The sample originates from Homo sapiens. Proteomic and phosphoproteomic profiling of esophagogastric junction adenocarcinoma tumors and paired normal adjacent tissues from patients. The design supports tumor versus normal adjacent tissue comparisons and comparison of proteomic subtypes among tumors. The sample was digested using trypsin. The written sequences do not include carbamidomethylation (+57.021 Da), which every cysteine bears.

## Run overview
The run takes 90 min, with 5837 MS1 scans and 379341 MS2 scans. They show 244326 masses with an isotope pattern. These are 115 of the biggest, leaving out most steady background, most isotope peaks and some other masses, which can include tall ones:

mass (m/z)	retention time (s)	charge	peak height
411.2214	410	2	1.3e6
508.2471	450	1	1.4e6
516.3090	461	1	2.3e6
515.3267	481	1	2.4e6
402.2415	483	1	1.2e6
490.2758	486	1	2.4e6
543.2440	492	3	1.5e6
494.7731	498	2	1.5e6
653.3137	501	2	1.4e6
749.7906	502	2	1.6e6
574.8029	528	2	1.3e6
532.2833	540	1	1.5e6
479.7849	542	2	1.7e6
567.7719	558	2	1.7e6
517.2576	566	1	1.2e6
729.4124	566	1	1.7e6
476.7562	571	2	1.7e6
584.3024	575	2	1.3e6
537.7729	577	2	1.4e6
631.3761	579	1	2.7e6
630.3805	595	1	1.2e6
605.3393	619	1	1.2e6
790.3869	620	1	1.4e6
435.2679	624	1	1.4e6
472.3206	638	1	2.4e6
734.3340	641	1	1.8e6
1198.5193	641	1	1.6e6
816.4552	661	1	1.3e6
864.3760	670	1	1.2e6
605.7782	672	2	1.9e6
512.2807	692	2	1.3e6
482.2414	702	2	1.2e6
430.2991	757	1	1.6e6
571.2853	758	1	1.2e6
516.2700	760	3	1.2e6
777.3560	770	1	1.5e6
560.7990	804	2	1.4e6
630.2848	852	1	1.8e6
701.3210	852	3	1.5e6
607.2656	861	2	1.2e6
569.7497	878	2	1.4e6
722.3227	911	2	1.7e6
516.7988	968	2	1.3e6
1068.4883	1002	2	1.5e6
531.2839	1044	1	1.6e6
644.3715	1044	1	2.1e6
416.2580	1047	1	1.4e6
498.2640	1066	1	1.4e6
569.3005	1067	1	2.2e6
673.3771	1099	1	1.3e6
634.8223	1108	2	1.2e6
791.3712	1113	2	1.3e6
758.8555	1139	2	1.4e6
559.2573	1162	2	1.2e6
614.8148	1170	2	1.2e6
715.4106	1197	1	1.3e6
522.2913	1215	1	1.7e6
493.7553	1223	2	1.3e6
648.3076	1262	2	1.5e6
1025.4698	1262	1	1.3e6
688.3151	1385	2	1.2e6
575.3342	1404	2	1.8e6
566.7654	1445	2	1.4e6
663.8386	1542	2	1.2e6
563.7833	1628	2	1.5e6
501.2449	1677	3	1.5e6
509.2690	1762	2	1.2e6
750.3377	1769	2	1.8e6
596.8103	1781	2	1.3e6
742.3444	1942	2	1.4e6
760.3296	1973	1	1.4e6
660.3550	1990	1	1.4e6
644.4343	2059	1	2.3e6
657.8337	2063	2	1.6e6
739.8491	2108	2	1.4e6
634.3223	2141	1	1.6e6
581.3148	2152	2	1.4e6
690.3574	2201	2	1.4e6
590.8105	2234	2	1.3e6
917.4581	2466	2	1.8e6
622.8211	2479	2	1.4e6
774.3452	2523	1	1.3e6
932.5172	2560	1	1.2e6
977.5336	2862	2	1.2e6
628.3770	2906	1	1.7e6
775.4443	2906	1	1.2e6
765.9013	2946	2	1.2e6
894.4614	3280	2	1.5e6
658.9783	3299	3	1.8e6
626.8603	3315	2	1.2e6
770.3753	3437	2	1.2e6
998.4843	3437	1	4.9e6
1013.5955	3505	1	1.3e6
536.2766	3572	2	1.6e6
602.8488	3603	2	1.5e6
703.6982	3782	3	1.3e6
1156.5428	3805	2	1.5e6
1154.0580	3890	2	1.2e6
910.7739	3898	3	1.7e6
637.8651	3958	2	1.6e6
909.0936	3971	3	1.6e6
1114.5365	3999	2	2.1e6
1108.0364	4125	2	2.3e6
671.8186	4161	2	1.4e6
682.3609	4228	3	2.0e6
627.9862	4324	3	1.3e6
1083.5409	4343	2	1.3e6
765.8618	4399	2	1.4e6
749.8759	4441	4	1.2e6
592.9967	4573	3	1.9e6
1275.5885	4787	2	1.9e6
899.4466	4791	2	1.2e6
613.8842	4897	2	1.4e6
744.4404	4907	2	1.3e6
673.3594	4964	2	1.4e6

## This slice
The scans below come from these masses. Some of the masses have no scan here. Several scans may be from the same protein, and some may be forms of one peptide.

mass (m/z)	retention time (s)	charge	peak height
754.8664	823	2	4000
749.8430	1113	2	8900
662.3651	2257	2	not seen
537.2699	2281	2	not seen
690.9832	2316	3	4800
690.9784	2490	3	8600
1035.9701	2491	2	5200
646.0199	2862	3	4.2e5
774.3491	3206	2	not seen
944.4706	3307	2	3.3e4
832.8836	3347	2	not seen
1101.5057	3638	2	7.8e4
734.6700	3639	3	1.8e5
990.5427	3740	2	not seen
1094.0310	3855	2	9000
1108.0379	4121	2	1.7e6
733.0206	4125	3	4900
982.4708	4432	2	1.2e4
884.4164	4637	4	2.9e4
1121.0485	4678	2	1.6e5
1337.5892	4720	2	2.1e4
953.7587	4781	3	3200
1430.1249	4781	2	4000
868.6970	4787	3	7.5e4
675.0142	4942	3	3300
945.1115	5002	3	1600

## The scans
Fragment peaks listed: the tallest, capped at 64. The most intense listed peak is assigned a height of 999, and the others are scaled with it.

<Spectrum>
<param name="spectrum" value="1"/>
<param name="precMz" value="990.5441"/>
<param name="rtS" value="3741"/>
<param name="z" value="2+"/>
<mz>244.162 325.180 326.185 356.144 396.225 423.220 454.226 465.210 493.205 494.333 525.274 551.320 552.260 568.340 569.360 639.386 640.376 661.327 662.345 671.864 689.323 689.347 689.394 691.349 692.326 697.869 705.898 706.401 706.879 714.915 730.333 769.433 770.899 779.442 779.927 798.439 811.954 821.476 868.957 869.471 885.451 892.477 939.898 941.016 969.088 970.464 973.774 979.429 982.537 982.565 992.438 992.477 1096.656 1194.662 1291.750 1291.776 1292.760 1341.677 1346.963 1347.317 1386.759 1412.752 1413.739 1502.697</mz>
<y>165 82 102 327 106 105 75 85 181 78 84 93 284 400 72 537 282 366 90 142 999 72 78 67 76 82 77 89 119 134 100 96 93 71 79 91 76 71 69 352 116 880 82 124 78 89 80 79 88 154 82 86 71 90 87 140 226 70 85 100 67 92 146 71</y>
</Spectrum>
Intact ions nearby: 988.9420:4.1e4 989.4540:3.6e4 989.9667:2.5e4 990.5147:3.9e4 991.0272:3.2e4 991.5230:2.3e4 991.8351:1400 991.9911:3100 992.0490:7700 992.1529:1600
Marked peaks: b6 = 689.323; y16^2 = 892.477; y6 = 639.386; y5 = 568.340; a6 = 661.327; y8 = 869.471; PEE internal = 356.144; b5 = 552.260; PEEH internal = 493.205; y2 = 244.162; y9 = 982.565; y13^2 = 714.915; b13^2 = 706.879; b8 = 885.451; APLN internal = 396.225; b4 = 423.220; y5-NH3 = 551.320; b13 = 1412.752; b12-H2O^2 = 662.345; b11-H2O = 1194.662; y13-NH3^2 = 706.401; y12 = 1291.750; b13-H2O^2 = 697.869; y13-H2O^2 = 705.898; b15^2 = 811.954; y14^2 = 779.442; b16^2 = 868.957
Top candidate: [Delta:H(2)C(2)]-VAPEEHPVLLTEAPLNPK 0.65

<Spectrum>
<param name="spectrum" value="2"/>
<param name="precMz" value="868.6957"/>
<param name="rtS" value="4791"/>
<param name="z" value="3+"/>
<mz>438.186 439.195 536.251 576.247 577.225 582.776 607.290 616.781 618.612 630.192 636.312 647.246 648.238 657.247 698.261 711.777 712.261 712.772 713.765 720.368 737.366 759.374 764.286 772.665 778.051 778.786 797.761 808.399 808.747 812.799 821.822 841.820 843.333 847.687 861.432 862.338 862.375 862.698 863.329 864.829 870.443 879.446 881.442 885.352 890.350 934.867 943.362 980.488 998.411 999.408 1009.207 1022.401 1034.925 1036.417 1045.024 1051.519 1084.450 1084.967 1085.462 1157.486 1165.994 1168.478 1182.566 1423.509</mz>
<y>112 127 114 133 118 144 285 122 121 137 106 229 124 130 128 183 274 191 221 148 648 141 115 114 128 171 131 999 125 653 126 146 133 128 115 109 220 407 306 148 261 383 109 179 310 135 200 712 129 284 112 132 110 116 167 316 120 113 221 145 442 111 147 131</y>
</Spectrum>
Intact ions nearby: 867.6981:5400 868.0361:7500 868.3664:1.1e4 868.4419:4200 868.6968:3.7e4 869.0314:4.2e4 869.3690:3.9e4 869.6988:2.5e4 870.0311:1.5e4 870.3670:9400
Marked peaks: y8 = 808.399; y10 = 980.488; y7 = 737.366; y21^2 = 1165.994; p-H2O^3 = 862.698; y9 = 879.446; y11 = 1051.519; b5 = 607.290; y18^2 = 999.408; y16^2 = 885.352; b6 = 720.368; y21-NH3^2 = 1157.486; y20^2 = 1084.450; y9-H2O = 861.432; b4 = 536.251; y19^2 = 1034.925
Top candidate: LCYVALDFEQEM[Oxidation]ATAASSSSLEK plus a calcium ion in place of two protons (+37.947 Da), site not determined 0.40

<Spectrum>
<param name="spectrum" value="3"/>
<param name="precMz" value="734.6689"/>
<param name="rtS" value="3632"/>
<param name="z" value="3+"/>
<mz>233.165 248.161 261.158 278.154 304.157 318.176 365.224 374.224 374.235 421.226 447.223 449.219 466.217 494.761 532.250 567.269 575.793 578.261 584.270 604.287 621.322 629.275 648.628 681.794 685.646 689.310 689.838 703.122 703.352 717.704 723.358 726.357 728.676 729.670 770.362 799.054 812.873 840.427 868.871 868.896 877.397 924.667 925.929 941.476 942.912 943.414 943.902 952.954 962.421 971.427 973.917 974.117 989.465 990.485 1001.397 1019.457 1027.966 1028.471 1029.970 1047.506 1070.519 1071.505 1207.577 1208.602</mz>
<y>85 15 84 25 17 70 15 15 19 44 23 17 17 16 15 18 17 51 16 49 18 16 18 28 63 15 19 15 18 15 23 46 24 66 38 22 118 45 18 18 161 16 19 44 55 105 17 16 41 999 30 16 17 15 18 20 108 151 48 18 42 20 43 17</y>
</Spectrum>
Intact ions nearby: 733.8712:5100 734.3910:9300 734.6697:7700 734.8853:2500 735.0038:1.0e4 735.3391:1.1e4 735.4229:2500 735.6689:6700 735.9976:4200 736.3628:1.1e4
Marked peaks: y17^2 = 971.427; y15^2 = 877.397; y18^2 iso1 = 1028.471; y14^2 = 812.873; y18^2 = 1027.966; y16^2 iso1 = 943.414; a2 = 233.165; b2 = 261.158; b3 = 318.176; y18^3 = 685.646; y16^2 = 942.912; b5 = 578.261; y10^2 = 604.287; y7 = 840.427; a4 = 421.226; y8 = 941.476; y10 = 1207.577; y9 = 1070.519; y17-H2O^2 = 962.421; b12^2 = 681.794; y2 = 278.154; p-H2O^3 = 728.676; b18-H2O^2 = 1019.457; y15-NH3^2 = 868.896; b4 = 449.219
Top candidate: FLGMESCGIHETTFNSIMK 0.99

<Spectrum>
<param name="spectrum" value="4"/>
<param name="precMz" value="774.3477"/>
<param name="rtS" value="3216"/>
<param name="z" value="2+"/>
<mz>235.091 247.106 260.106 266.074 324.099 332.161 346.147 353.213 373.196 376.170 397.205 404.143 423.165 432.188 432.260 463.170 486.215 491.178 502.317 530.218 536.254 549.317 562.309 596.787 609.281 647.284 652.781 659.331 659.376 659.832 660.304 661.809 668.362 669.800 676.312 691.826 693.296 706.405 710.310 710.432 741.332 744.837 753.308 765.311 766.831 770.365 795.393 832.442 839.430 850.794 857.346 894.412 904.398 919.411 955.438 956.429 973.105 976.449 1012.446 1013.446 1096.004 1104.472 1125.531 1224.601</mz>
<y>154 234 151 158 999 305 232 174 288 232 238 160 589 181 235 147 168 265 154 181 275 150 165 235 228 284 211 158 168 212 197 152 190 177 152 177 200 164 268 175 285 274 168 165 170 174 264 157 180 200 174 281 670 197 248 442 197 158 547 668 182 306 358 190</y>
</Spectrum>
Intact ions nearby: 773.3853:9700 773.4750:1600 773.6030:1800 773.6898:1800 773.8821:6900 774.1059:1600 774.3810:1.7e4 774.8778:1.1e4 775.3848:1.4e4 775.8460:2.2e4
Marked peaks: b2 = 324.099; y9 iso1 = 1013.446; b3 = 423.165; y9 = 1012.446; y10 = 1125.531; b4 = 536.254; y7 = 795.393; y8 = 955.438; y4 = 432.260; y11 = 1224.601; b6 = 753.308; y5-NH3 = 562.309
Top candidate: YCVLGCESFISGR 0.99

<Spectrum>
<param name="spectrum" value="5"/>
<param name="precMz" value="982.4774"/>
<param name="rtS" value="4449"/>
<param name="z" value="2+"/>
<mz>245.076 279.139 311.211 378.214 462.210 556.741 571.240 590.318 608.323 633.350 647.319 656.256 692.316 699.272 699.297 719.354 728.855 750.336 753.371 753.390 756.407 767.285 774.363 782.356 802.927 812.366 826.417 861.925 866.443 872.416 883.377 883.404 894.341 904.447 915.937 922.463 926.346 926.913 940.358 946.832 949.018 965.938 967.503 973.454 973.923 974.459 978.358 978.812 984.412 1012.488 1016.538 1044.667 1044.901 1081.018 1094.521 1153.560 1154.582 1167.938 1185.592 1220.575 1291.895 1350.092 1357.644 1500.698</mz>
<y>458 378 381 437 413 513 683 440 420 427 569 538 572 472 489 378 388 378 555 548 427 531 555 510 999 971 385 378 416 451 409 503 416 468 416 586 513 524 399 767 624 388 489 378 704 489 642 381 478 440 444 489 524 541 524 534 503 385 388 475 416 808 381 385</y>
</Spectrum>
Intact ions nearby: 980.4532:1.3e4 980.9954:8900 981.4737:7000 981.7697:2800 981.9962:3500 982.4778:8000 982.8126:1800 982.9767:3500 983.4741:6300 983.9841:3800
Marked peaks: y14^2 = 802.927; b7 = 812.366; y6 = 753.371; b8 = 883.404; y8 = 967.503; b6 = 699.272; b2 = 245.076; y5 = 590.318; y11^2 = 633.350; p-H2O^2 = 973.454
Top candidate: DEDPLELANTLYNN[Deamidated]TIK 0.25; or DEDPLELANTLYN[Deamidated]NTIK 0.25
The site of the modification is ambiguous.

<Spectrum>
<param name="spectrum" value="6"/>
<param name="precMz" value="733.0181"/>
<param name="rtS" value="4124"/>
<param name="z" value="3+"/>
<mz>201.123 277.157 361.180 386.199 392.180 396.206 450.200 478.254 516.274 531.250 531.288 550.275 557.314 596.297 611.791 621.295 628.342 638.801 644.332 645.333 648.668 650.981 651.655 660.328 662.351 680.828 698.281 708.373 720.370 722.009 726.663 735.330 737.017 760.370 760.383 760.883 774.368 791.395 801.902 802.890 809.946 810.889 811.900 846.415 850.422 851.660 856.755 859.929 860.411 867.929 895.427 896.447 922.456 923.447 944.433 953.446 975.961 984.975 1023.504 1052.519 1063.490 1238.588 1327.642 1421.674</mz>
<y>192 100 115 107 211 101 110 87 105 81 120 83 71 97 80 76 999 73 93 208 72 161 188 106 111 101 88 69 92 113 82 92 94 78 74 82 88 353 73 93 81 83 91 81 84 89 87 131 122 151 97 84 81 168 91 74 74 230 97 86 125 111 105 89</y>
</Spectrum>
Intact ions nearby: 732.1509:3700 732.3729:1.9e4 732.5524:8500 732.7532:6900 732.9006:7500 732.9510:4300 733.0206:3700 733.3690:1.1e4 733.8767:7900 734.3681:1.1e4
Marked peaks: y6 = 628.342; y7 = 791.395; y19^2 = 984.975; b3 = 392.180; a2 = 201.123; y17^2 = 867.929; y5 = 531.288; y3 = 361.180; y12 = 1238.588; YANT internal = 450.200; y7^2 = 396.206; y9 = 1023.504; y7-NH3 = 774.368; y15^2 iso1 = 760.883; y8 = 922.456; y15^2 = 760.383; y19-H2O^2 = 975.961; y16-H2O^2 = 801.902
Top candidate: DLYANTVLS[Dehydrated]GGTTMYPGIADR 0.40; or DLYANT[Dehydrated]VLSGGTTMYPGIADR 0.30; or DLYANTVLSGGT[Dehydrated]TMYPGIADR 0.10
The site of the modification is ambiguous.

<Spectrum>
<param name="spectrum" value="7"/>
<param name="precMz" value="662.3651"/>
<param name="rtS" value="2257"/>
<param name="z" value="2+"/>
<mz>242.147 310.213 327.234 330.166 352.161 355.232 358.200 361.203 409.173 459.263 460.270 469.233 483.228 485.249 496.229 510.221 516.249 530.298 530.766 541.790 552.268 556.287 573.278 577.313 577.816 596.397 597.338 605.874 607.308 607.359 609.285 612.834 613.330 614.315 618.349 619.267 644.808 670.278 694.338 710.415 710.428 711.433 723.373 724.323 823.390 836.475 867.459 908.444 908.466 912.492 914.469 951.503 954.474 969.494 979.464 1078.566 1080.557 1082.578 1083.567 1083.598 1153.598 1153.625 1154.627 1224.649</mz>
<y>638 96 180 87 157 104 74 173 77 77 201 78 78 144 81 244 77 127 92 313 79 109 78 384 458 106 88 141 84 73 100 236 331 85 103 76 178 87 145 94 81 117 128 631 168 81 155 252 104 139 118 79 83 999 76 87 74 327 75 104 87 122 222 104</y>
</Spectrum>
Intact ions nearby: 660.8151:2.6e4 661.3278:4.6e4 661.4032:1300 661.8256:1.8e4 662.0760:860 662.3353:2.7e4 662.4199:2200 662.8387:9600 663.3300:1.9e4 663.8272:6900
Marked peaks: y9 = 969.494; b3 = 242.147; y11^2 iso1 = 577.816; y11^2 = 577.313; y10 = 1082.578; y10^2 = 541.790; y12^2 = 612.834; y4 = 460.270; a4 = 327.234; y3 = 361.203; HVD internal = 352.161; y9^2 = 485.249; y8 = 912.492; y11 = 1153.625; b4 = 355.232; y12 = 1224.649; y6 = 710.415; b11-H2O^2 = 530.766; y5 = 597.338; b11 = 1078.566; b7 = 614.315; y9-H2O = 951.503
Top candidate: VAALGSDLHVDVK 0.99

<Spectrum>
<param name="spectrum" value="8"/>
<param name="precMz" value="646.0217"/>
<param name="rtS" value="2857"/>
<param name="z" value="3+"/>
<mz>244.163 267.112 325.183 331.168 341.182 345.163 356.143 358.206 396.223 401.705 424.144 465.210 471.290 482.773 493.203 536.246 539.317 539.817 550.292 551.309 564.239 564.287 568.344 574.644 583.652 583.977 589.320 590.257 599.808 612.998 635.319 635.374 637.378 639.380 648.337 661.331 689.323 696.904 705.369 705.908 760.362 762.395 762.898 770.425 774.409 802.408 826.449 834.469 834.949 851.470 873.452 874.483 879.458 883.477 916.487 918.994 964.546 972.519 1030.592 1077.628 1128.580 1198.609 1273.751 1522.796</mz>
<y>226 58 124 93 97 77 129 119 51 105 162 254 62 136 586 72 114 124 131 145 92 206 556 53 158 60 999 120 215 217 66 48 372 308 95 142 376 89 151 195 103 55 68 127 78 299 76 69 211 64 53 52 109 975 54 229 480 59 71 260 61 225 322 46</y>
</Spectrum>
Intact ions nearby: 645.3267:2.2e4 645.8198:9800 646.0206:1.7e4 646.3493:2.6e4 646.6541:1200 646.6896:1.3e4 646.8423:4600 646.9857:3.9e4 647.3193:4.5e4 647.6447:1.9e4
Marked peaks: y16^3 = 589.320; y16^2 = 883.477; PEEH internal = 493.203; y5 = 568.344; y9 = 964.546; PEEHPV internal = 689.323; y12^2 = 637.378; y12 = 1273.751; y6 = 639.380; y10 = 1077.628; y17^2 = 918.994; y2 = 244.163; y17^3 = 612.998; y15^2 = 834.949; y13^2 = 705.908; y9^2 = 482.773; PEE internal = 356.143; y14^2 = 770.425; PLN internal = 325.183; y10^2 iso1 = 539.817; PEEHP internal = 590.257; y3 = 358.206; y10^2 = 539.317; b7 = 760.362; y3-NH3 = 341.182; y13-H2O^2 = 696.904; y8 = 851.470; y4 = 471.290; b9 = 972.519; APLN internal = 396.223; PVLLT[Dehydrated]E internal = 635.374
Top candidate: VAPEEHPVLLT[Dehydrated]EAPLNPK 0.60; or VAPEEHPVLLTE[Dehydrated]APLNPK 0.25
The site of the modification is ambiguous.

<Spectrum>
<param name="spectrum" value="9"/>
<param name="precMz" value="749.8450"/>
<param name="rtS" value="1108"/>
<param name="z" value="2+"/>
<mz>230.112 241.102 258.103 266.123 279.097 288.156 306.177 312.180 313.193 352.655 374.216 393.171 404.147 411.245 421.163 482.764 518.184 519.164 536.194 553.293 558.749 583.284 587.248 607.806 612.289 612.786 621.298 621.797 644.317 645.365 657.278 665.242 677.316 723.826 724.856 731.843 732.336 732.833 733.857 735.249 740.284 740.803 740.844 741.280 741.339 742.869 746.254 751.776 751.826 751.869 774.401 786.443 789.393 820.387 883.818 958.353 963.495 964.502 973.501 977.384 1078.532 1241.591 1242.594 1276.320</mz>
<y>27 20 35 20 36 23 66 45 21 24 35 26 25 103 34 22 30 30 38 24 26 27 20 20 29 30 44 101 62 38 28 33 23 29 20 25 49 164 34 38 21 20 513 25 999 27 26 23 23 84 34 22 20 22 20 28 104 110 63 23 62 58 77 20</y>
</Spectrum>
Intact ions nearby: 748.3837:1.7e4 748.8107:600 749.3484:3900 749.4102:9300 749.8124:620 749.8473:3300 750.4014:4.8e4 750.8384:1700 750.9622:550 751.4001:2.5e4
Marked peaks: p-NH3^2 = 741.339; p-H2O^2 = 740.844; y9 iso1 = 964.502; y9 = 963.495; y3 = 411.245; y11 iso1 = 1242.594; y10 = 1078.532; y11 = 1241.591; y2 = 312.180; y11^2 = 621.298; b4 = 536.194; b6-NH3 = 735.249; YD internal = 279.097; y7^2 = 374.216; b2 = 258.103; b3 = 421.163; b5 = 665.242; y11-NH3^2 = 612.786; b4-NH3 = 519.164; b4-H2O = 518.184; y11-H2O^2 = 612.289; b9-NH3 = 958.353; a2 = 230.112; a3 = 393.171; b3-NH3 = 404.147; y12-NH3^2 = 677.316
Top candidate: QEYDESGPS[Dehydrated]IVHR 0.85

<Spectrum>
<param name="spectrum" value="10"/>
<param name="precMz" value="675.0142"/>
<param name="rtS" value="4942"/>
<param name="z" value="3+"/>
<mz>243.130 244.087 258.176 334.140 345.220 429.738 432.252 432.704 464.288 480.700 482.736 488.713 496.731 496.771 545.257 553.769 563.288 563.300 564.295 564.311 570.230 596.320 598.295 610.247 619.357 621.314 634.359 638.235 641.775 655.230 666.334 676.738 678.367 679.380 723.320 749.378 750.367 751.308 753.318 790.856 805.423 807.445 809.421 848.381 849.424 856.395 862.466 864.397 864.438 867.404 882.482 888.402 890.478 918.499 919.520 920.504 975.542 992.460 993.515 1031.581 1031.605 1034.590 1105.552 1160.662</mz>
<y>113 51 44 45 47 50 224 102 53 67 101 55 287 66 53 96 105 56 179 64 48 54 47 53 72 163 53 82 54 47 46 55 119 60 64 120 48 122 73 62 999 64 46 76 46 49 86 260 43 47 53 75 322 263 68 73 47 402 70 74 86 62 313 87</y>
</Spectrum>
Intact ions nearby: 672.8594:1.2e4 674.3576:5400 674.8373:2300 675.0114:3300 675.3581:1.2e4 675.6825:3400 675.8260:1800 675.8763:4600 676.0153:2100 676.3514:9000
Marked peaks: y7 = 805.423; b8 = 992.460; y15^2 = 890.478; b9 = 1105.552; b8^2 = 496.731; y8 = 918.499; b7 = 864.397; y4 = 432.252; PCHII internal = 621.314; b6 = 751.308; LE internal = 243.130; b7^2 = 432.704; b5 = 638.235; y9 = 1031.581; a6 = 723.320; y5 = 563.300; b2 = 244.087; y3 = 345.220
Top candidate: NEPCHIIQILEIMSAVR 0.99

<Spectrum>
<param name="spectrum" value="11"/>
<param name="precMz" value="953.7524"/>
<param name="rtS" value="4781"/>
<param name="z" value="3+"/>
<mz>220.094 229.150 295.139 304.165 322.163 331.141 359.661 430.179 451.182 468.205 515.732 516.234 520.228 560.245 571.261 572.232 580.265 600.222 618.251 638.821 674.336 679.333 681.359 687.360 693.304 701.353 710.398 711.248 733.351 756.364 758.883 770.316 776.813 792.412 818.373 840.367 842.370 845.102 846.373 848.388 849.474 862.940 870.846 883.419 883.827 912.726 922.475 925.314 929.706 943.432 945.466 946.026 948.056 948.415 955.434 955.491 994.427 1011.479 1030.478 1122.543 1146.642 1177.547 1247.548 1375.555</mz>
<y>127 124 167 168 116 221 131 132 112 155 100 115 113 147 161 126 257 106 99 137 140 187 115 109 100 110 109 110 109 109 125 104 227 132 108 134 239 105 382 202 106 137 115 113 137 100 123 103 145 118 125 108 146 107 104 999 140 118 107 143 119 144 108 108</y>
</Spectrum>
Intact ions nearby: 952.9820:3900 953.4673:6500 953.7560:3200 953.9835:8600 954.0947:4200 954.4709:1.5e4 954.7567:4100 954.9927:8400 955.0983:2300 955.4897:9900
Marked peaks: b7 = 846.373; y14-NH3^2 = 776.813; b5 = 571.261; y4 = 468.205; b10 = 1177.547; y2 = 220.094; b8 = 943.432; y4-NH3 = 451.182; b9 = 1030.478; y11-NH3^2 = 618.251
Top candidate: CPEALFQPSFLGMESCGIHETTFNS 0.85

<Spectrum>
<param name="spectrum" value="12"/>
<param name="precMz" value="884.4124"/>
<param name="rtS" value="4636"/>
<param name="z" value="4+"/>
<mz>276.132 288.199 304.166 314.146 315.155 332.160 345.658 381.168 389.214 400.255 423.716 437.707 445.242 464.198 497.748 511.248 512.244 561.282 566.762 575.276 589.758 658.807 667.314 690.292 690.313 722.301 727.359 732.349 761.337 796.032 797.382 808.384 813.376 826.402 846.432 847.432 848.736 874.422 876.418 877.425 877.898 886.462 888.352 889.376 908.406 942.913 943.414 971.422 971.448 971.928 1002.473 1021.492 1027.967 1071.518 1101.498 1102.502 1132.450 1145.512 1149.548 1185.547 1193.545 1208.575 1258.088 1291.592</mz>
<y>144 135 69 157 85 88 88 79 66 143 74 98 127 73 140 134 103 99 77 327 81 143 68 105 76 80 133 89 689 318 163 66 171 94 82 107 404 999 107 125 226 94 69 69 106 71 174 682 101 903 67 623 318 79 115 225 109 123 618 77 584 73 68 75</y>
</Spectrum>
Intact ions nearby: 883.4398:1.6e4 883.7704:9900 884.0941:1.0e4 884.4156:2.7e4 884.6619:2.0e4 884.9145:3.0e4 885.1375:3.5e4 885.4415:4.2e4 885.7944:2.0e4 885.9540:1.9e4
Against scan 3, this peptide measures about 1332.64 Da heavier. The peaks in common include that scan's y16^2, y17^2 and y18^2.
Marked peaks: b7 = 874.422; y17^2 iso1 = 971.928; b6 = 761.337; y17^2 = 971.422; b8 = 1021.492; b9 = 1149.548; y21^2 = 1193.545; b9^2 = 575.276; y21^3 = 796.032; y18^2 = 1027.967; b13^2 = 797.382; PSF-H2O internal = 314.146; FQ internal = 276.132; b11-NH3^2 = 658.807; b8^2 = 511.248; PSFL internal = 445.242; y19^2 = 1101.498; b7^2 = 437.707; b12-NH3^2 = 732.349; b5^2 = 345.658; PSF internal = 332.160; b6^2 = 381.168; b9-NH3^2 = 566.762; b3 = 464.198; y16^2 = 942.913; b11^2 = 667.314; LFQ internal = 389.214
Top candidate: FRCPEALFQPSFLGMESCGIHETTFNSIMK 0.90

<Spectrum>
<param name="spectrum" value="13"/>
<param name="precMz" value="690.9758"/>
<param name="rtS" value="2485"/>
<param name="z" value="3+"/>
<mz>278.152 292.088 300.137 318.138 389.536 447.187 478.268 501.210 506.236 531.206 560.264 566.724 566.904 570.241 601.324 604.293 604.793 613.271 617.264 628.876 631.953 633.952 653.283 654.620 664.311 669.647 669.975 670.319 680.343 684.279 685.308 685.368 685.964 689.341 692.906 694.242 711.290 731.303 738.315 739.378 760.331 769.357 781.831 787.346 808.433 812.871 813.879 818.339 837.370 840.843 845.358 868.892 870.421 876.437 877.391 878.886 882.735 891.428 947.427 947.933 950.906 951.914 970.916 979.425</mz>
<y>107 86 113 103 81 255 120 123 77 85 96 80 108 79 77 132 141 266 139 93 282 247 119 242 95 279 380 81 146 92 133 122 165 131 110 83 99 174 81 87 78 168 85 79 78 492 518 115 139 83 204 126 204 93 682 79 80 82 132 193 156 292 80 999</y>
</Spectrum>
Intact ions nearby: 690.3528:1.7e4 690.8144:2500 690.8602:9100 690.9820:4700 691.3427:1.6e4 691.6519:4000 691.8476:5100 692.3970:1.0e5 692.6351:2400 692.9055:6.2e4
Against scan 3, the neutral mass is about 131.08 Da lighter. Recurring here: that scan's y2, y10^2, y14^2 and y15^2. Shifted by that mass: that scan's b5 to 447.187 (b4 here).
Marked peaks: y17^2 = 979.425; y15^2 = 877.391; y14^2 = 812.871; p-CH4SO^3 iso1 = 669.975; p-CH4SO^3 = 669.647; b4 = 447.187; y17-CH4SO^2 iso1 = 947.933; b13-H2O^2 = 731.303; y13^2 = 769.357; y16^2 = 950.906; y12-H2O^2 = 680.343; y10^2 iso1 = 604.793; p-NH3^3 = 685.308; y10^2 = 604.293; y17-CH4SO^2 = 947.427; y12^2 = 689.341; y15-NH3^2 = 868.892; b9^2 = 501.210; y4 = 478.268; y17^3 = 653.283; b3-H2O = 300.137; y2 = 278.152; y6 = 739.378; b6 = 694.242; b15^2 = 840.843; y17-NH3^2 = 970.916
Top candidate: LGM[Oxidation]ESCGIHETTFNSIMK 0.99

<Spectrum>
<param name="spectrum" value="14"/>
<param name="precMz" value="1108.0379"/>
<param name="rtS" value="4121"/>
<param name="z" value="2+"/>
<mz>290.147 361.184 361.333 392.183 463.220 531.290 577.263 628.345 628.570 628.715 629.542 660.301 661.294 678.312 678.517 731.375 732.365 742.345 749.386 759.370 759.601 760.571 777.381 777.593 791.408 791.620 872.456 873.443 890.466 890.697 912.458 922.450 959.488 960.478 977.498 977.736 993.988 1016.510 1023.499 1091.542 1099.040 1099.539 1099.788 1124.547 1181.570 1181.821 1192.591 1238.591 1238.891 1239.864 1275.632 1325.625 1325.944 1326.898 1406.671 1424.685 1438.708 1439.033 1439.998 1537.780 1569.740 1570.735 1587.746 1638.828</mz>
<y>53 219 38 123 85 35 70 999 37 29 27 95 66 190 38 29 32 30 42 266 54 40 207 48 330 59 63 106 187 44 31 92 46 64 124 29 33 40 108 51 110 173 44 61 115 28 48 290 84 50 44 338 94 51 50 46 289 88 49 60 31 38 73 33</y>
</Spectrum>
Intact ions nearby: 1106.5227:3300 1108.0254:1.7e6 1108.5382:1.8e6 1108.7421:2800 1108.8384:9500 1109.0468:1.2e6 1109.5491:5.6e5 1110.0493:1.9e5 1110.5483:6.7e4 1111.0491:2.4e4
Marked peaks: y6 = 628.345; y13 = 1325.625; y7 = 791.408; y12 = 1238.591; y14 = 1438.708; b7-H2O = 759.370; y3 = 361.184; b7 = 777.381; b6 = 678.312; b8 = 890.466; p-NH3^2 = 1099.539; b9 = 977.498; b3 = 392.183; y11 = 1181.570; p-H2O^2 = 1099.040; y9 = 1023.499; b8-NH3 = 873.443; b6-H2O = 660.301; y8 = 922.450; b4 = 463.220; b15 = 1587.746; b5 = 577.263; b9-NH3 = 960.478; b8-H2O = 872.456; y10 = 1124.547; y15 = 1537.780; y2 = 290.147; b11 = 1091.542; b14-H2O = 1406.671; b12 = 1192.591; b14 = 1424.685; b9-H2O = 959.488; b13-H2O = 1275.632; a7 = 749.386; b10-H2O = 1016.510; b15-H2O iso1 = 1570.735; y5 = 531.290; y19^2 = 993.988; y16 = 1638.828; b15-H2O = 1569.740; y18^2 = 912.458
Top candidate: DLYANTVLSGGTTMYPGIADR 0.99

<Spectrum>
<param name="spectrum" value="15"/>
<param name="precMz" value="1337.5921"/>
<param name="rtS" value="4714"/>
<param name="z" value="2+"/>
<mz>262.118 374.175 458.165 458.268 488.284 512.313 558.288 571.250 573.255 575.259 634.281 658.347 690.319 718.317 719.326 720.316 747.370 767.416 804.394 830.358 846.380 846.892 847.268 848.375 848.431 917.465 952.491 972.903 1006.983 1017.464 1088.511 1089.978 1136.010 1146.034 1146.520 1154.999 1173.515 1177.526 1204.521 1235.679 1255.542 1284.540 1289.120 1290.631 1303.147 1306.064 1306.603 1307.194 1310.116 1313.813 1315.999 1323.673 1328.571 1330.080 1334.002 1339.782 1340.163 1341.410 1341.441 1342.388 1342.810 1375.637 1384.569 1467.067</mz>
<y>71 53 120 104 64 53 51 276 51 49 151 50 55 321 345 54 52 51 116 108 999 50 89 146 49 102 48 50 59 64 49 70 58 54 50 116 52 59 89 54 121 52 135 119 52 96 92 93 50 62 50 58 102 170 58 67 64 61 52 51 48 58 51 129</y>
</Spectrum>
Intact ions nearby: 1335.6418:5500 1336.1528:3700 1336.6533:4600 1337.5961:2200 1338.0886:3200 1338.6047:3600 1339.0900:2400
Compared with scan 11, this peptide measures about 185.07 Da lighter. Shared peaks include that scan's b5, b7 and b10.
Marked peaks: b7 = 846.380; b6 = 718.317; b5 = 571.250; y5 = 634.281; b4 = 458.165; b11 = 1290.631; y7 = 804.394; p-H2O^2 = 1328.571; b21^2 = 1204.521; b10 = 1177.526; y20-NH3^2 = 1136.010; y6 = 747.370; PEALF internal = 558.288; y12 = 1384.569
Top candidate: CPEALFQPSFLGM[Oxidation]ESCGIHETTF 0.90

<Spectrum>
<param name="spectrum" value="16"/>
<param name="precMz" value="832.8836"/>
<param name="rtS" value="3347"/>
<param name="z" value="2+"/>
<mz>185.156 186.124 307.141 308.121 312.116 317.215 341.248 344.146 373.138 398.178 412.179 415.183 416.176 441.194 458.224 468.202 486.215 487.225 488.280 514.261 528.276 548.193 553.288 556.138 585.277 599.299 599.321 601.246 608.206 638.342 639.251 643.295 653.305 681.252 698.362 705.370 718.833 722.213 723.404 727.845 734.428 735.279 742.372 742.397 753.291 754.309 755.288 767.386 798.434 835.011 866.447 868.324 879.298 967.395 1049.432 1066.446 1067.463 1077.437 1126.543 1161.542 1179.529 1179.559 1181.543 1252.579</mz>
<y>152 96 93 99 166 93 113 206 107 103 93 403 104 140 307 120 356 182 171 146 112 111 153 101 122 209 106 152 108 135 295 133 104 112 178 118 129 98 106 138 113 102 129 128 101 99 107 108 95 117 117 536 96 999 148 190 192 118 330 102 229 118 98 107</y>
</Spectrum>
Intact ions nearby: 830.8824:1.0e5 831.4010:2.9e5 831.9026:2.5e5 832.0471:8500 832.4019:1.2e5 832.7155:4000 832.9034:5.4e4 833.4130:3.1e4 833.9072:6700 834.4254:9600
Marked peaks: y9 = 967.395; y8 = 868.324; b4 = 415.183; b5 = 486.215; a5 = 458.224; y6 = 639.251; b6 = 599.299; b3 = 344.146; y10 = 1066.446; b7 = 698.362; y10-NH3 = 1049.432; b5-H2O = 468.202; y11 = 1179.559; y7-H2O = 735.279; y11-H2O = 1161.542; y7 = 753.291; y2 = 307.141
Top candidate: DDIAALVVDNGSGMCK 0.99

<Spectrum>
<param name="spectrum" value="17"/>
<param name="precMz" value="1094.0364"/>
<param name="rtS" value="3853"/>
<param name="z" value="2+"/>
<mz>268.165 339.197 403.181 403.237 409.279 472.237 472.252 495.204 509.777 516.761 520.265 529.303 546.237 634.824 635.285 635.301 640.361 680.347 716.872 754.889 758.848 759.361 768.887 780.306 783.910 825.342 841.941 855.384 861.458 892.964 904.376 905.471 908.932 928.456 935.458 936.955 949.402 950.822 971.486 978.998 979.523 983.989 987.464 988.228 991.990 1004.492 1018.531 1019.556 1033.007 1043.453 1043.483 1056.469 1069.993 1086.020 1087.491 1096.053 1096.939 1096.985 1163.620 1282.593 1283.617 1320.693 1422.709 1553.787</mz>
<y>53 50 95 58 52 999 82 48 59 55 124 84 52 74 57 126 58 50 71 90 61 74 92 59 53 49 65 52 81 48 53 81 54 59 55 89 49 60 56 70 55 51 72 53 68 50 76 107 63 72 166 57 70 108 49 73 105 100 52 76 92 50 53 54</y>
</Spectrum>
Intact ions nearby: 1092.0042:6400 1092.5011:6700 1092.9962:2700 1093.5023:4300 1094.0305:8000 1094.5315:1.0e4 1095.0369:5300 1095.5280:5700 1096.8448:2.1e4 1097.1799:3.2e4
Marked peaks: y5 = 472.237; y6 = 635.301; b8 = 905.471; y13 = 1282.593; b20-H2O^2 = 1018.531; b19^2 = 991.990; b18^2 = 935.458; PGI internal = 268.165; b13 = 1320.693; b3-H2O = 339.197
Top candidate: KDLYANTVLSGGTTMYPGIAD 0.90

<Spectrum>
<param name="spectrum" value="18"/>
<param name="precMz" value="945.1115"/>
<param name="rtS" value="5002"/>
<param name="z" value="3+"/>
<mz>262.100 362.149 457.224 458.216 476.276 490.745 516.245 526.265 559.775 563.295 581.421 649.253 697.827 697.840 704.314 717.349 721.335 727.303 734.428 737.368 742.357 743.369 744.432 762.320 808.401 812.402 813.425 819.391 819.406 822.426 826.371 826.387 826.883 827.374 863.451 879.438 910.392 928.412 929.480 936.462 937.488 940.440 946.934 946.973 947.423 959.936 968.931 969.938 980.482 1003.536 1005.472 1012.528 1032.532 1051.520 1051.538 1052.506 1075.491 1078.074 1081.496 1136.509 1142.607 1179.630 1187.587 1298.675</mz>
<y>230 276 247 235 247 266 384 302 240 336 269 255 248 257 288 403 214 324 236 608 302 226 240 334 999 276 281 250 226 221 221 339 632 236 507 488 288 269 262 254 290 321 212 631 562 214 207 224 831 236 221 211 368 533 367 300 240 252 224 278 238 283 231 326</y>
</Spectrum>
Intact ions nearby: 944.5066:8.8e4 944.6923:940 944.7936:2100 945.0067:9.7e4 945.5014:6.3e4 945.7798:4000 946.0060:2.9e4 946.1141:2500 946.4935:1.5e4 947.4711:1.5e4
Marked peaks: nothing assigned
Top candidate: unassigned

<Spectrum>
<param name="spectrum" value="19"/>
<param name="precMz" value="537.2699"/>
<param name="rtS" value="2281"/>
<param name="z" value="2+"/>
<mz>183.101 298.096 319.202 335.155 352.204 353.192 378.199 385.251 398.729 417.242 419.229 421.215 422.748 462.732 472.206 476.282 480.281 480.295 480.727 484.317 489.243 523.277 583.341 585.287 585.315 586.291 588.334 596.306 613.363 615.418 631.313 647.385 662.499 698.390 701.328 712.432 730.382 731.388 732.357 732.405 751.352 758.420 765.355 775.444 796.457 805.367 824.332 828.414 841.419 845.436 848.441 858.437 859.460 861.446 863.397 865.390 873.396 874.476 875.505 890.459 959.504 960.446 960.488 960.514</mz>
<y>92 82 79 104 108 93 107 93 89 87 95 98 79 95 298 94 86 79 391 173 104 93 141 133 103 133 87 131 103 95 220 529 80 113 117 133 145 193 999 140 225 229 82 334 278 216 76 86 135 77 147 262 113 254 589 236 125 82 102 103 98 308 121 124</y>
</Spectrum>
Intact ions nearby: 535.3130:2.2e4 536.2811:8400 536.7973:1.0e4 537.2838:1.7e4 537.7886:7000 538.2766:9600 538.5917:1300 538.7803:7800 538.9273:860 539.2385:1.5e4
Marked peaks: y5 = 732.357; y6 = 863.397; y7^2 = 480.727; y7 = 960.446; y3 = 472.206; y4 = 585.287; b4 = 489.243
Top candidate: LPMFLHCR 0.99

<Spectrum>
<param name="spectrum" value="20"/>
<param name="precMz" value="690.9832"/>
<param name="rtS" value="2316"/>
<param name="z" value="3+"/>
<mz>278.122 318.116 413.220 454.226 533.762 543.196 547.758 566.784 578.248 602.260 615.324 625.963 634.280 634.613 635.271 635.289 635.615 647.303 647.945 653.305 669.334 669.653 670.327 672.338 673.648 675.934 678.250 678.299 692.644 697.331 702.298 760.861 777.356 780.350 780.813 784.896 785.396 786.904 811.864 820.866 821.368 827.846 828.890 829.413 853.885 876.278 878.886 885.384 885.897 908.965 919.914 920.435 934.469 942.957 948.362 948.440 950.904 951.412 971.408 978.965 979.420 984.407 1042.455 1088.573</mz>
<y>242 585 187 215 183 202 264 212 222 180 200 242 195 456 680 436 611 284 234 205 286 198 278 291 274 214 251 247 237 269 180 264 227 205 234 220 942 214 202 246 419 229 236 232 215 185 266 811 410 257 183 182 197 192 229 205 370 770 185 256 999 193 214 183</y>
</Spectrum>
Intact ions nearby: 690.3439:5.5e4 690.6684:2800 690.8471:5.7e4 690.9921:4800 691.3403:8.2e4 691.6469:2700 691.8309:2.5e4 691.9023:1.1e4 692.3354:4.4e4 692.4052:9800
Marked peaks: y17^2 = 979.420; y15^2 = 885.384; y16^2 iso1 = 951.412; y14^2 iso1 = 821.368; y16^2 = 950.904; y12^2 = 697.331; b6 = 678.250; y14^2 = 820.866; b14-NH3^2 = 780.813; y13^2 = 777.356; y14-H2O^2 = 811.864
Top candidate: LGMESCGIHETTFNSIM[Oxidation]K 0.70

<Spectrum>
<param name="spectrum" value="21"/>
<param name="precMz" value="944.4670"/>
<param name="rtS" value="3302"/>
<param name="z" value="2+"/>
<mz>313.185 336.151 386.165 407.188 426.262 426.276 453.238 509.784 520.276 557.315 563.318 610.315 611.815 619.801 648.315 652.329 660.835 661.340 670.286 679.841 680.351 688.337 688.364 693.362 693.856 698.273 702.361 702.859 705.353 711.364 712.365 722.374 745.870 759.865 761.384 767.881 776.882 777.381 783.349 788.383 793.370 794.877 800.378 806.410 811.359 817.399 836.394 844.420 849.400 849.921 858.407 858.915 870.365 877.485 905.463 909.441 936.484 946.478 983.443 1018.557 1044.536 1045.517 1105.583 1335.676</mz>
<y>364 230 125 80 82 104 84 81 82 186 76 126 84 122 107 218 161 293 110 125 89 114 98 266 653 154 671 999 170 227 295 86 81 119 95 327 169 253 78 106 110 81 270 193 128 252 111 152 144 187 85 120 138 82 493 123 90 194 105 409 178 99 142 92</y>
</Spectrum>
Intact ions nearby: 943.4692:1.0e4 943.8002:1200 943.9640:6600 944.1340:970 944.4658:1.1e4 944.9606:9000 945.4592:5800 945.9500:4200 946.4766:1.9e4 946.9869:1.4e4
Marked peaks: b14-NH3^2 = 702.859; b14-H2O^2 = 702.361; b8 = 905.463; b9 = 1018.557; b15-H2O^2 = 767.881; b15^2 iso1 = 777.381; y3 = 336.151; b14^2 = 711.364; b13-NH3^2 = 652.329; b7 = 806.410; b16-NH3^2 = 849.921; b6 = 705.353; b15^2 = 776.882; b13^2 = 660.835; b16-H2O^2 = 849.400; b10 = 1105.583; y9 = 870.365; b12^2 = 610.315; b16^2 iso1 = 858.915; b6-NH3 = 688.337; b7-H2O = 788.383; y10 = 983.443; b16^2 = 858.407; b4 = 520.276; b9^2 = 509.784; y8 = 783.349
Top candidate: KDLYANTVLSGGTTMYPG 0.99

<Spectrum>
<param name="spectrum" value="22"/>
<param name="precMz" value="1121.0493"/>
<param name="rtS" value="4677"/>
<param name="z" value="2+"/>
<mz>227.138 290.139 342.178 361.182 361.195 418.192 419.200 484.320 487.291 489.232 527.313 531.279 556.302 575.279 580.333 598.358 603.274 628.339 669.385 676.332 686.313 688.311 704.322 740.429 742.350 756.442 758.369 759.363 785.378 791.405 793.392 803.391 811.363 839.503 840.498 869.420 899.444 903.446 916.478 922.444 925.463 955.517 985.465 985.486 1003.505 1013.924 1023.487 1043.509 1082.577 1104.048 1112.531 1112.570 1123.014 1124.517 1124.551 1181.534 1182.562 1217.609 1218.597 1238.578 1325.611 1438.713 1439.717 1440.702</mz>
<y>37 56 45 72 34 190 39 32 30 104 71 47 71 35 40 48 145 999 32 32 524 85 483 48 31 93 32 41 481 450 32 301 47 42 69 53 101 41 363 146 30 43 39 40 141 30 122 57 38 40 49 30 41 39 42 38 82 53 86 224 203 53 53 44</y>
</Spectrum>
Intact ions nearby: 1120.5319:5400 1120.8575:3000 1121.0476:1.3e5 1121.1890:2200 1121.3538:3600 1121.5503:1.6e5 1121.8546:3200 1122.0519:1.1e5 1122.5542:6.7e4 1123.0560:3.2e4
Compared with scan 14, this peptide measures about 26.02 Da heavier. Shared peaks include that scan's y3, y6, y7, y8, y9, y12 and y13. Moved by the same mass: scan 14's b4 to 489.232, b5 to 603.274, b6 to 704.322, b7 to 803.391, b8 to 916.478.
Marked peaks: y6 = 628.339; b6-H2O = 686.313; b6 = 704.322; b7-H2O = 785.378; y7 = 791.405; b8 = 916.478; b7 = 803.391; y12 = 1238.578; y13 = 1325.611; b3 = 418.192; y8 = 922.444; b5 = 603.274; b9 = 1003.505; y9 = 1023.487; b4 = 489.232; b8-NH3 = 899.444; b12 = 1218.597; y3 = 361.182; b10-NH3 = 1043.509; p-NH3^2 = 1112.531; y18-H2O^2 = 903.446; b9-H2O = 985.486; y19-NH3^2 = 985.465; a2 = 227.138; a5 = 575.279; a6 = 676.332
Top candidate: [Delta:H(2)C(2)]-DLYANTVLSGGTTMYPGIADR 0.90

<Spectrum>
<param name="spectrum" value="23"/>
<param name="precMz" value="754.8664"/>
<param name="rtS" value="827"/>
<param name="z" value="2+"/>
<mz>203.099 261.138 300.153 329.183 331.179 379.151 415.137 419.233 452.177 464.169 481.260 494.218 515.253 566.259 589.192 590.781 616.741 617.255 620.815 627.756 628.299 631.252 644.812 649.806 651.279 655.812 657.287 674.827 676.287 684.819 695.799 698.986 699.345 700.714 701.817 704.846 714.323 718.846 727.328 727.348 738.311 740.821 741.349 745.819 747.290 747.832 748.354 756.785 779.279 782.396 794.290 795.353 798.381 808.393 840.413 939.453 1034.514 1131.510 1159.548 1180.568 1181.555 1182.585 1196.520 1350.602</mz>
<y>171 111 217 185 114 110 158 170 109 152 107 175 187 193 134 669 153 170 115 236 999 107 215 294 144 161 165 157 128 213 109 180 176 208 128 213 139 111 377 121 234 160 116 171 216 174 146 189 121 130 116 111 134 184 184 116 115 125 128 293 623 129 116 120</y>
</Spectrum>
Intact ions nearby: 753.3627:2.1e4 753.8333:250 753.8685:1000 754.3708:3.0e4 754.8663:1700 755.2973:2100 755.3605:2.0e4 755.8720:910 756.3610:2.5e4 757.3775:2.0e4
Marked peaks: y10^2 = 590.781; y6 = 727.328; y10 = 1180.568; y4 = 515.253; b3 = 329.183; y7 = 840.413; b7 = 782.396
Top candidate: AKEPQDLPDNPER 0.90

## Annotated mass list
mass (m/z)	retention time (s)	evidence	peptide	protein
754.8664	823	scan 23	AKEPQDLPDNPER	BTN3A1
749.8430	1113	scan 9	QEYDESGPS[Dehydrated]IVHR	ACTB (or a close relative)
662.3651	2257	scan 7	VAALGSDLHVDVK	BTN3A1
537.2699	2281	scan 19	LPMFLHCR	TATDN1
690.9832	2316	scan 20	LGMESCGIHETTFNSIM[Oxidation]K (uncertain)	ACTB (or a close relative), if the peptide is right
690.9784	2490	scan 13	LGM[Oxidation]ESCGIHETTFNSIMK	ACTB (or a close relative)
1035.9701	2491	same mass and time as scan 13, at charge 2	LGM[Oxidation]ESCGIHETTFNSIMK	ACTB (or a close relative)
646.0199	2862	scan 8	VAPEEHPVLLT[Dehydrated]EAPLNPK (site uncertain)	ACTB (or a close relative)
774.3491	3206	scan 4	YCVLGCESFISGR	BTN3A1
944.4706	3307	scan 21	KDLYANTVLSGGTTMYPG	ACTB (or a close relative)
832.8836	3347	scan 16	DDIAALVVDNGSGMCK	ACTB
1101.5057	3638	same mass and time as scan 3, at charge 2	FLGMESCGIHETTFNSIMK	ACTB (or a close relative)
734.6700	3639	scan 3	FLGMESCGIHETTFNSIMK	ACTB (or a close relative)
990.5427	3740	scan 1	[Delta:H(2)C(2)]-VAPEEHPVLLTEAPLNPK (uncertain)	ACTB (or a close relative), if the peptide is right
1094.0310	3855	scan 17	KDLYANTVLSGGTTMYPGIAD	ACTB (or a close relative)
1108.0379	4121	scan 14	DLYANTVLSGGTTMYPGIADR	ACTB (or a close relative)
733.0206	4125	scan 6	DLYANTVLS[Dehydrated]GGTTMYPGIADR (site uncertain)	ACTB (or a close relative)
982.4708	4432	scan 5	DEDPLELANTLYNN[Deamidated]TIK (only a guess)	TATDN1, if the peptide is right
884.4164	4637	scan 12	FRCPEALFQPSFLGMESCGIHETTFNSIMK	ACTB (or a close relative)
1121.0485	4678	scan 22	[Delta:H(2)C(2)]-DLYANTVLSGGTTMYPGIADR	ACTB (or a close relative)
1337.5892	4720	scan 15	CPEALFQPSFLGM[Oxidation]ESCGIHETTF	ACTB (or a close relative)
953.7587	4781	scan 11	CPEALFQPSFLGMESCGIHETTFNS	ACTB (or a close relative)
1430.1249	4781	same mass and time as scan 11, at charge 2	CPEALFQPSFLGMESCGIHETTFNS	ACTB (or a close relative)
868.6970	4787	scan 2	LCYVALDFEQEM[Oxidation]ATAASSSSLEK with a calcium ion in place of two protons (+37.947 Da); the site is not settled (only a guess)	ACTB (or a close relative), if the peptide is right
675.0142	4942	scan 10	NEPCHIIQILEIMSAVR	TATDN1
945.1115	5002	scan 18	unknown	-

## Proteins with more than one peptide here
- Scans 3, 6, 8, 9, 11, 12, 13, 14, 15, 16, 17, 21 and 22: 11 peptides of Actin, cytoplasmic 1 (ACTB, P60709). These scans cover residues 3-18, 96-113, 255-284, 291-312 and 360-372 of its 375 residues. 10 of the peptides could also come from a close relative. Scans 1, 2 and 20 may belong here too.
- Scans 4, 7 and 23: 3 peptides of Butyrophilin subfamily 3 member A1 (BTN3A1, O00481). These scans cover residues 143-155, 365-377 and 382-394 of its 513 residues.
- Scans 10 and 19: 2 peptides of Deoxyribonuclease TATDN1 (TATDN1, Q6P1N9). These scans cover residues 144-151 and 258-274 of its 297 residues. Scan 5 may belong here too.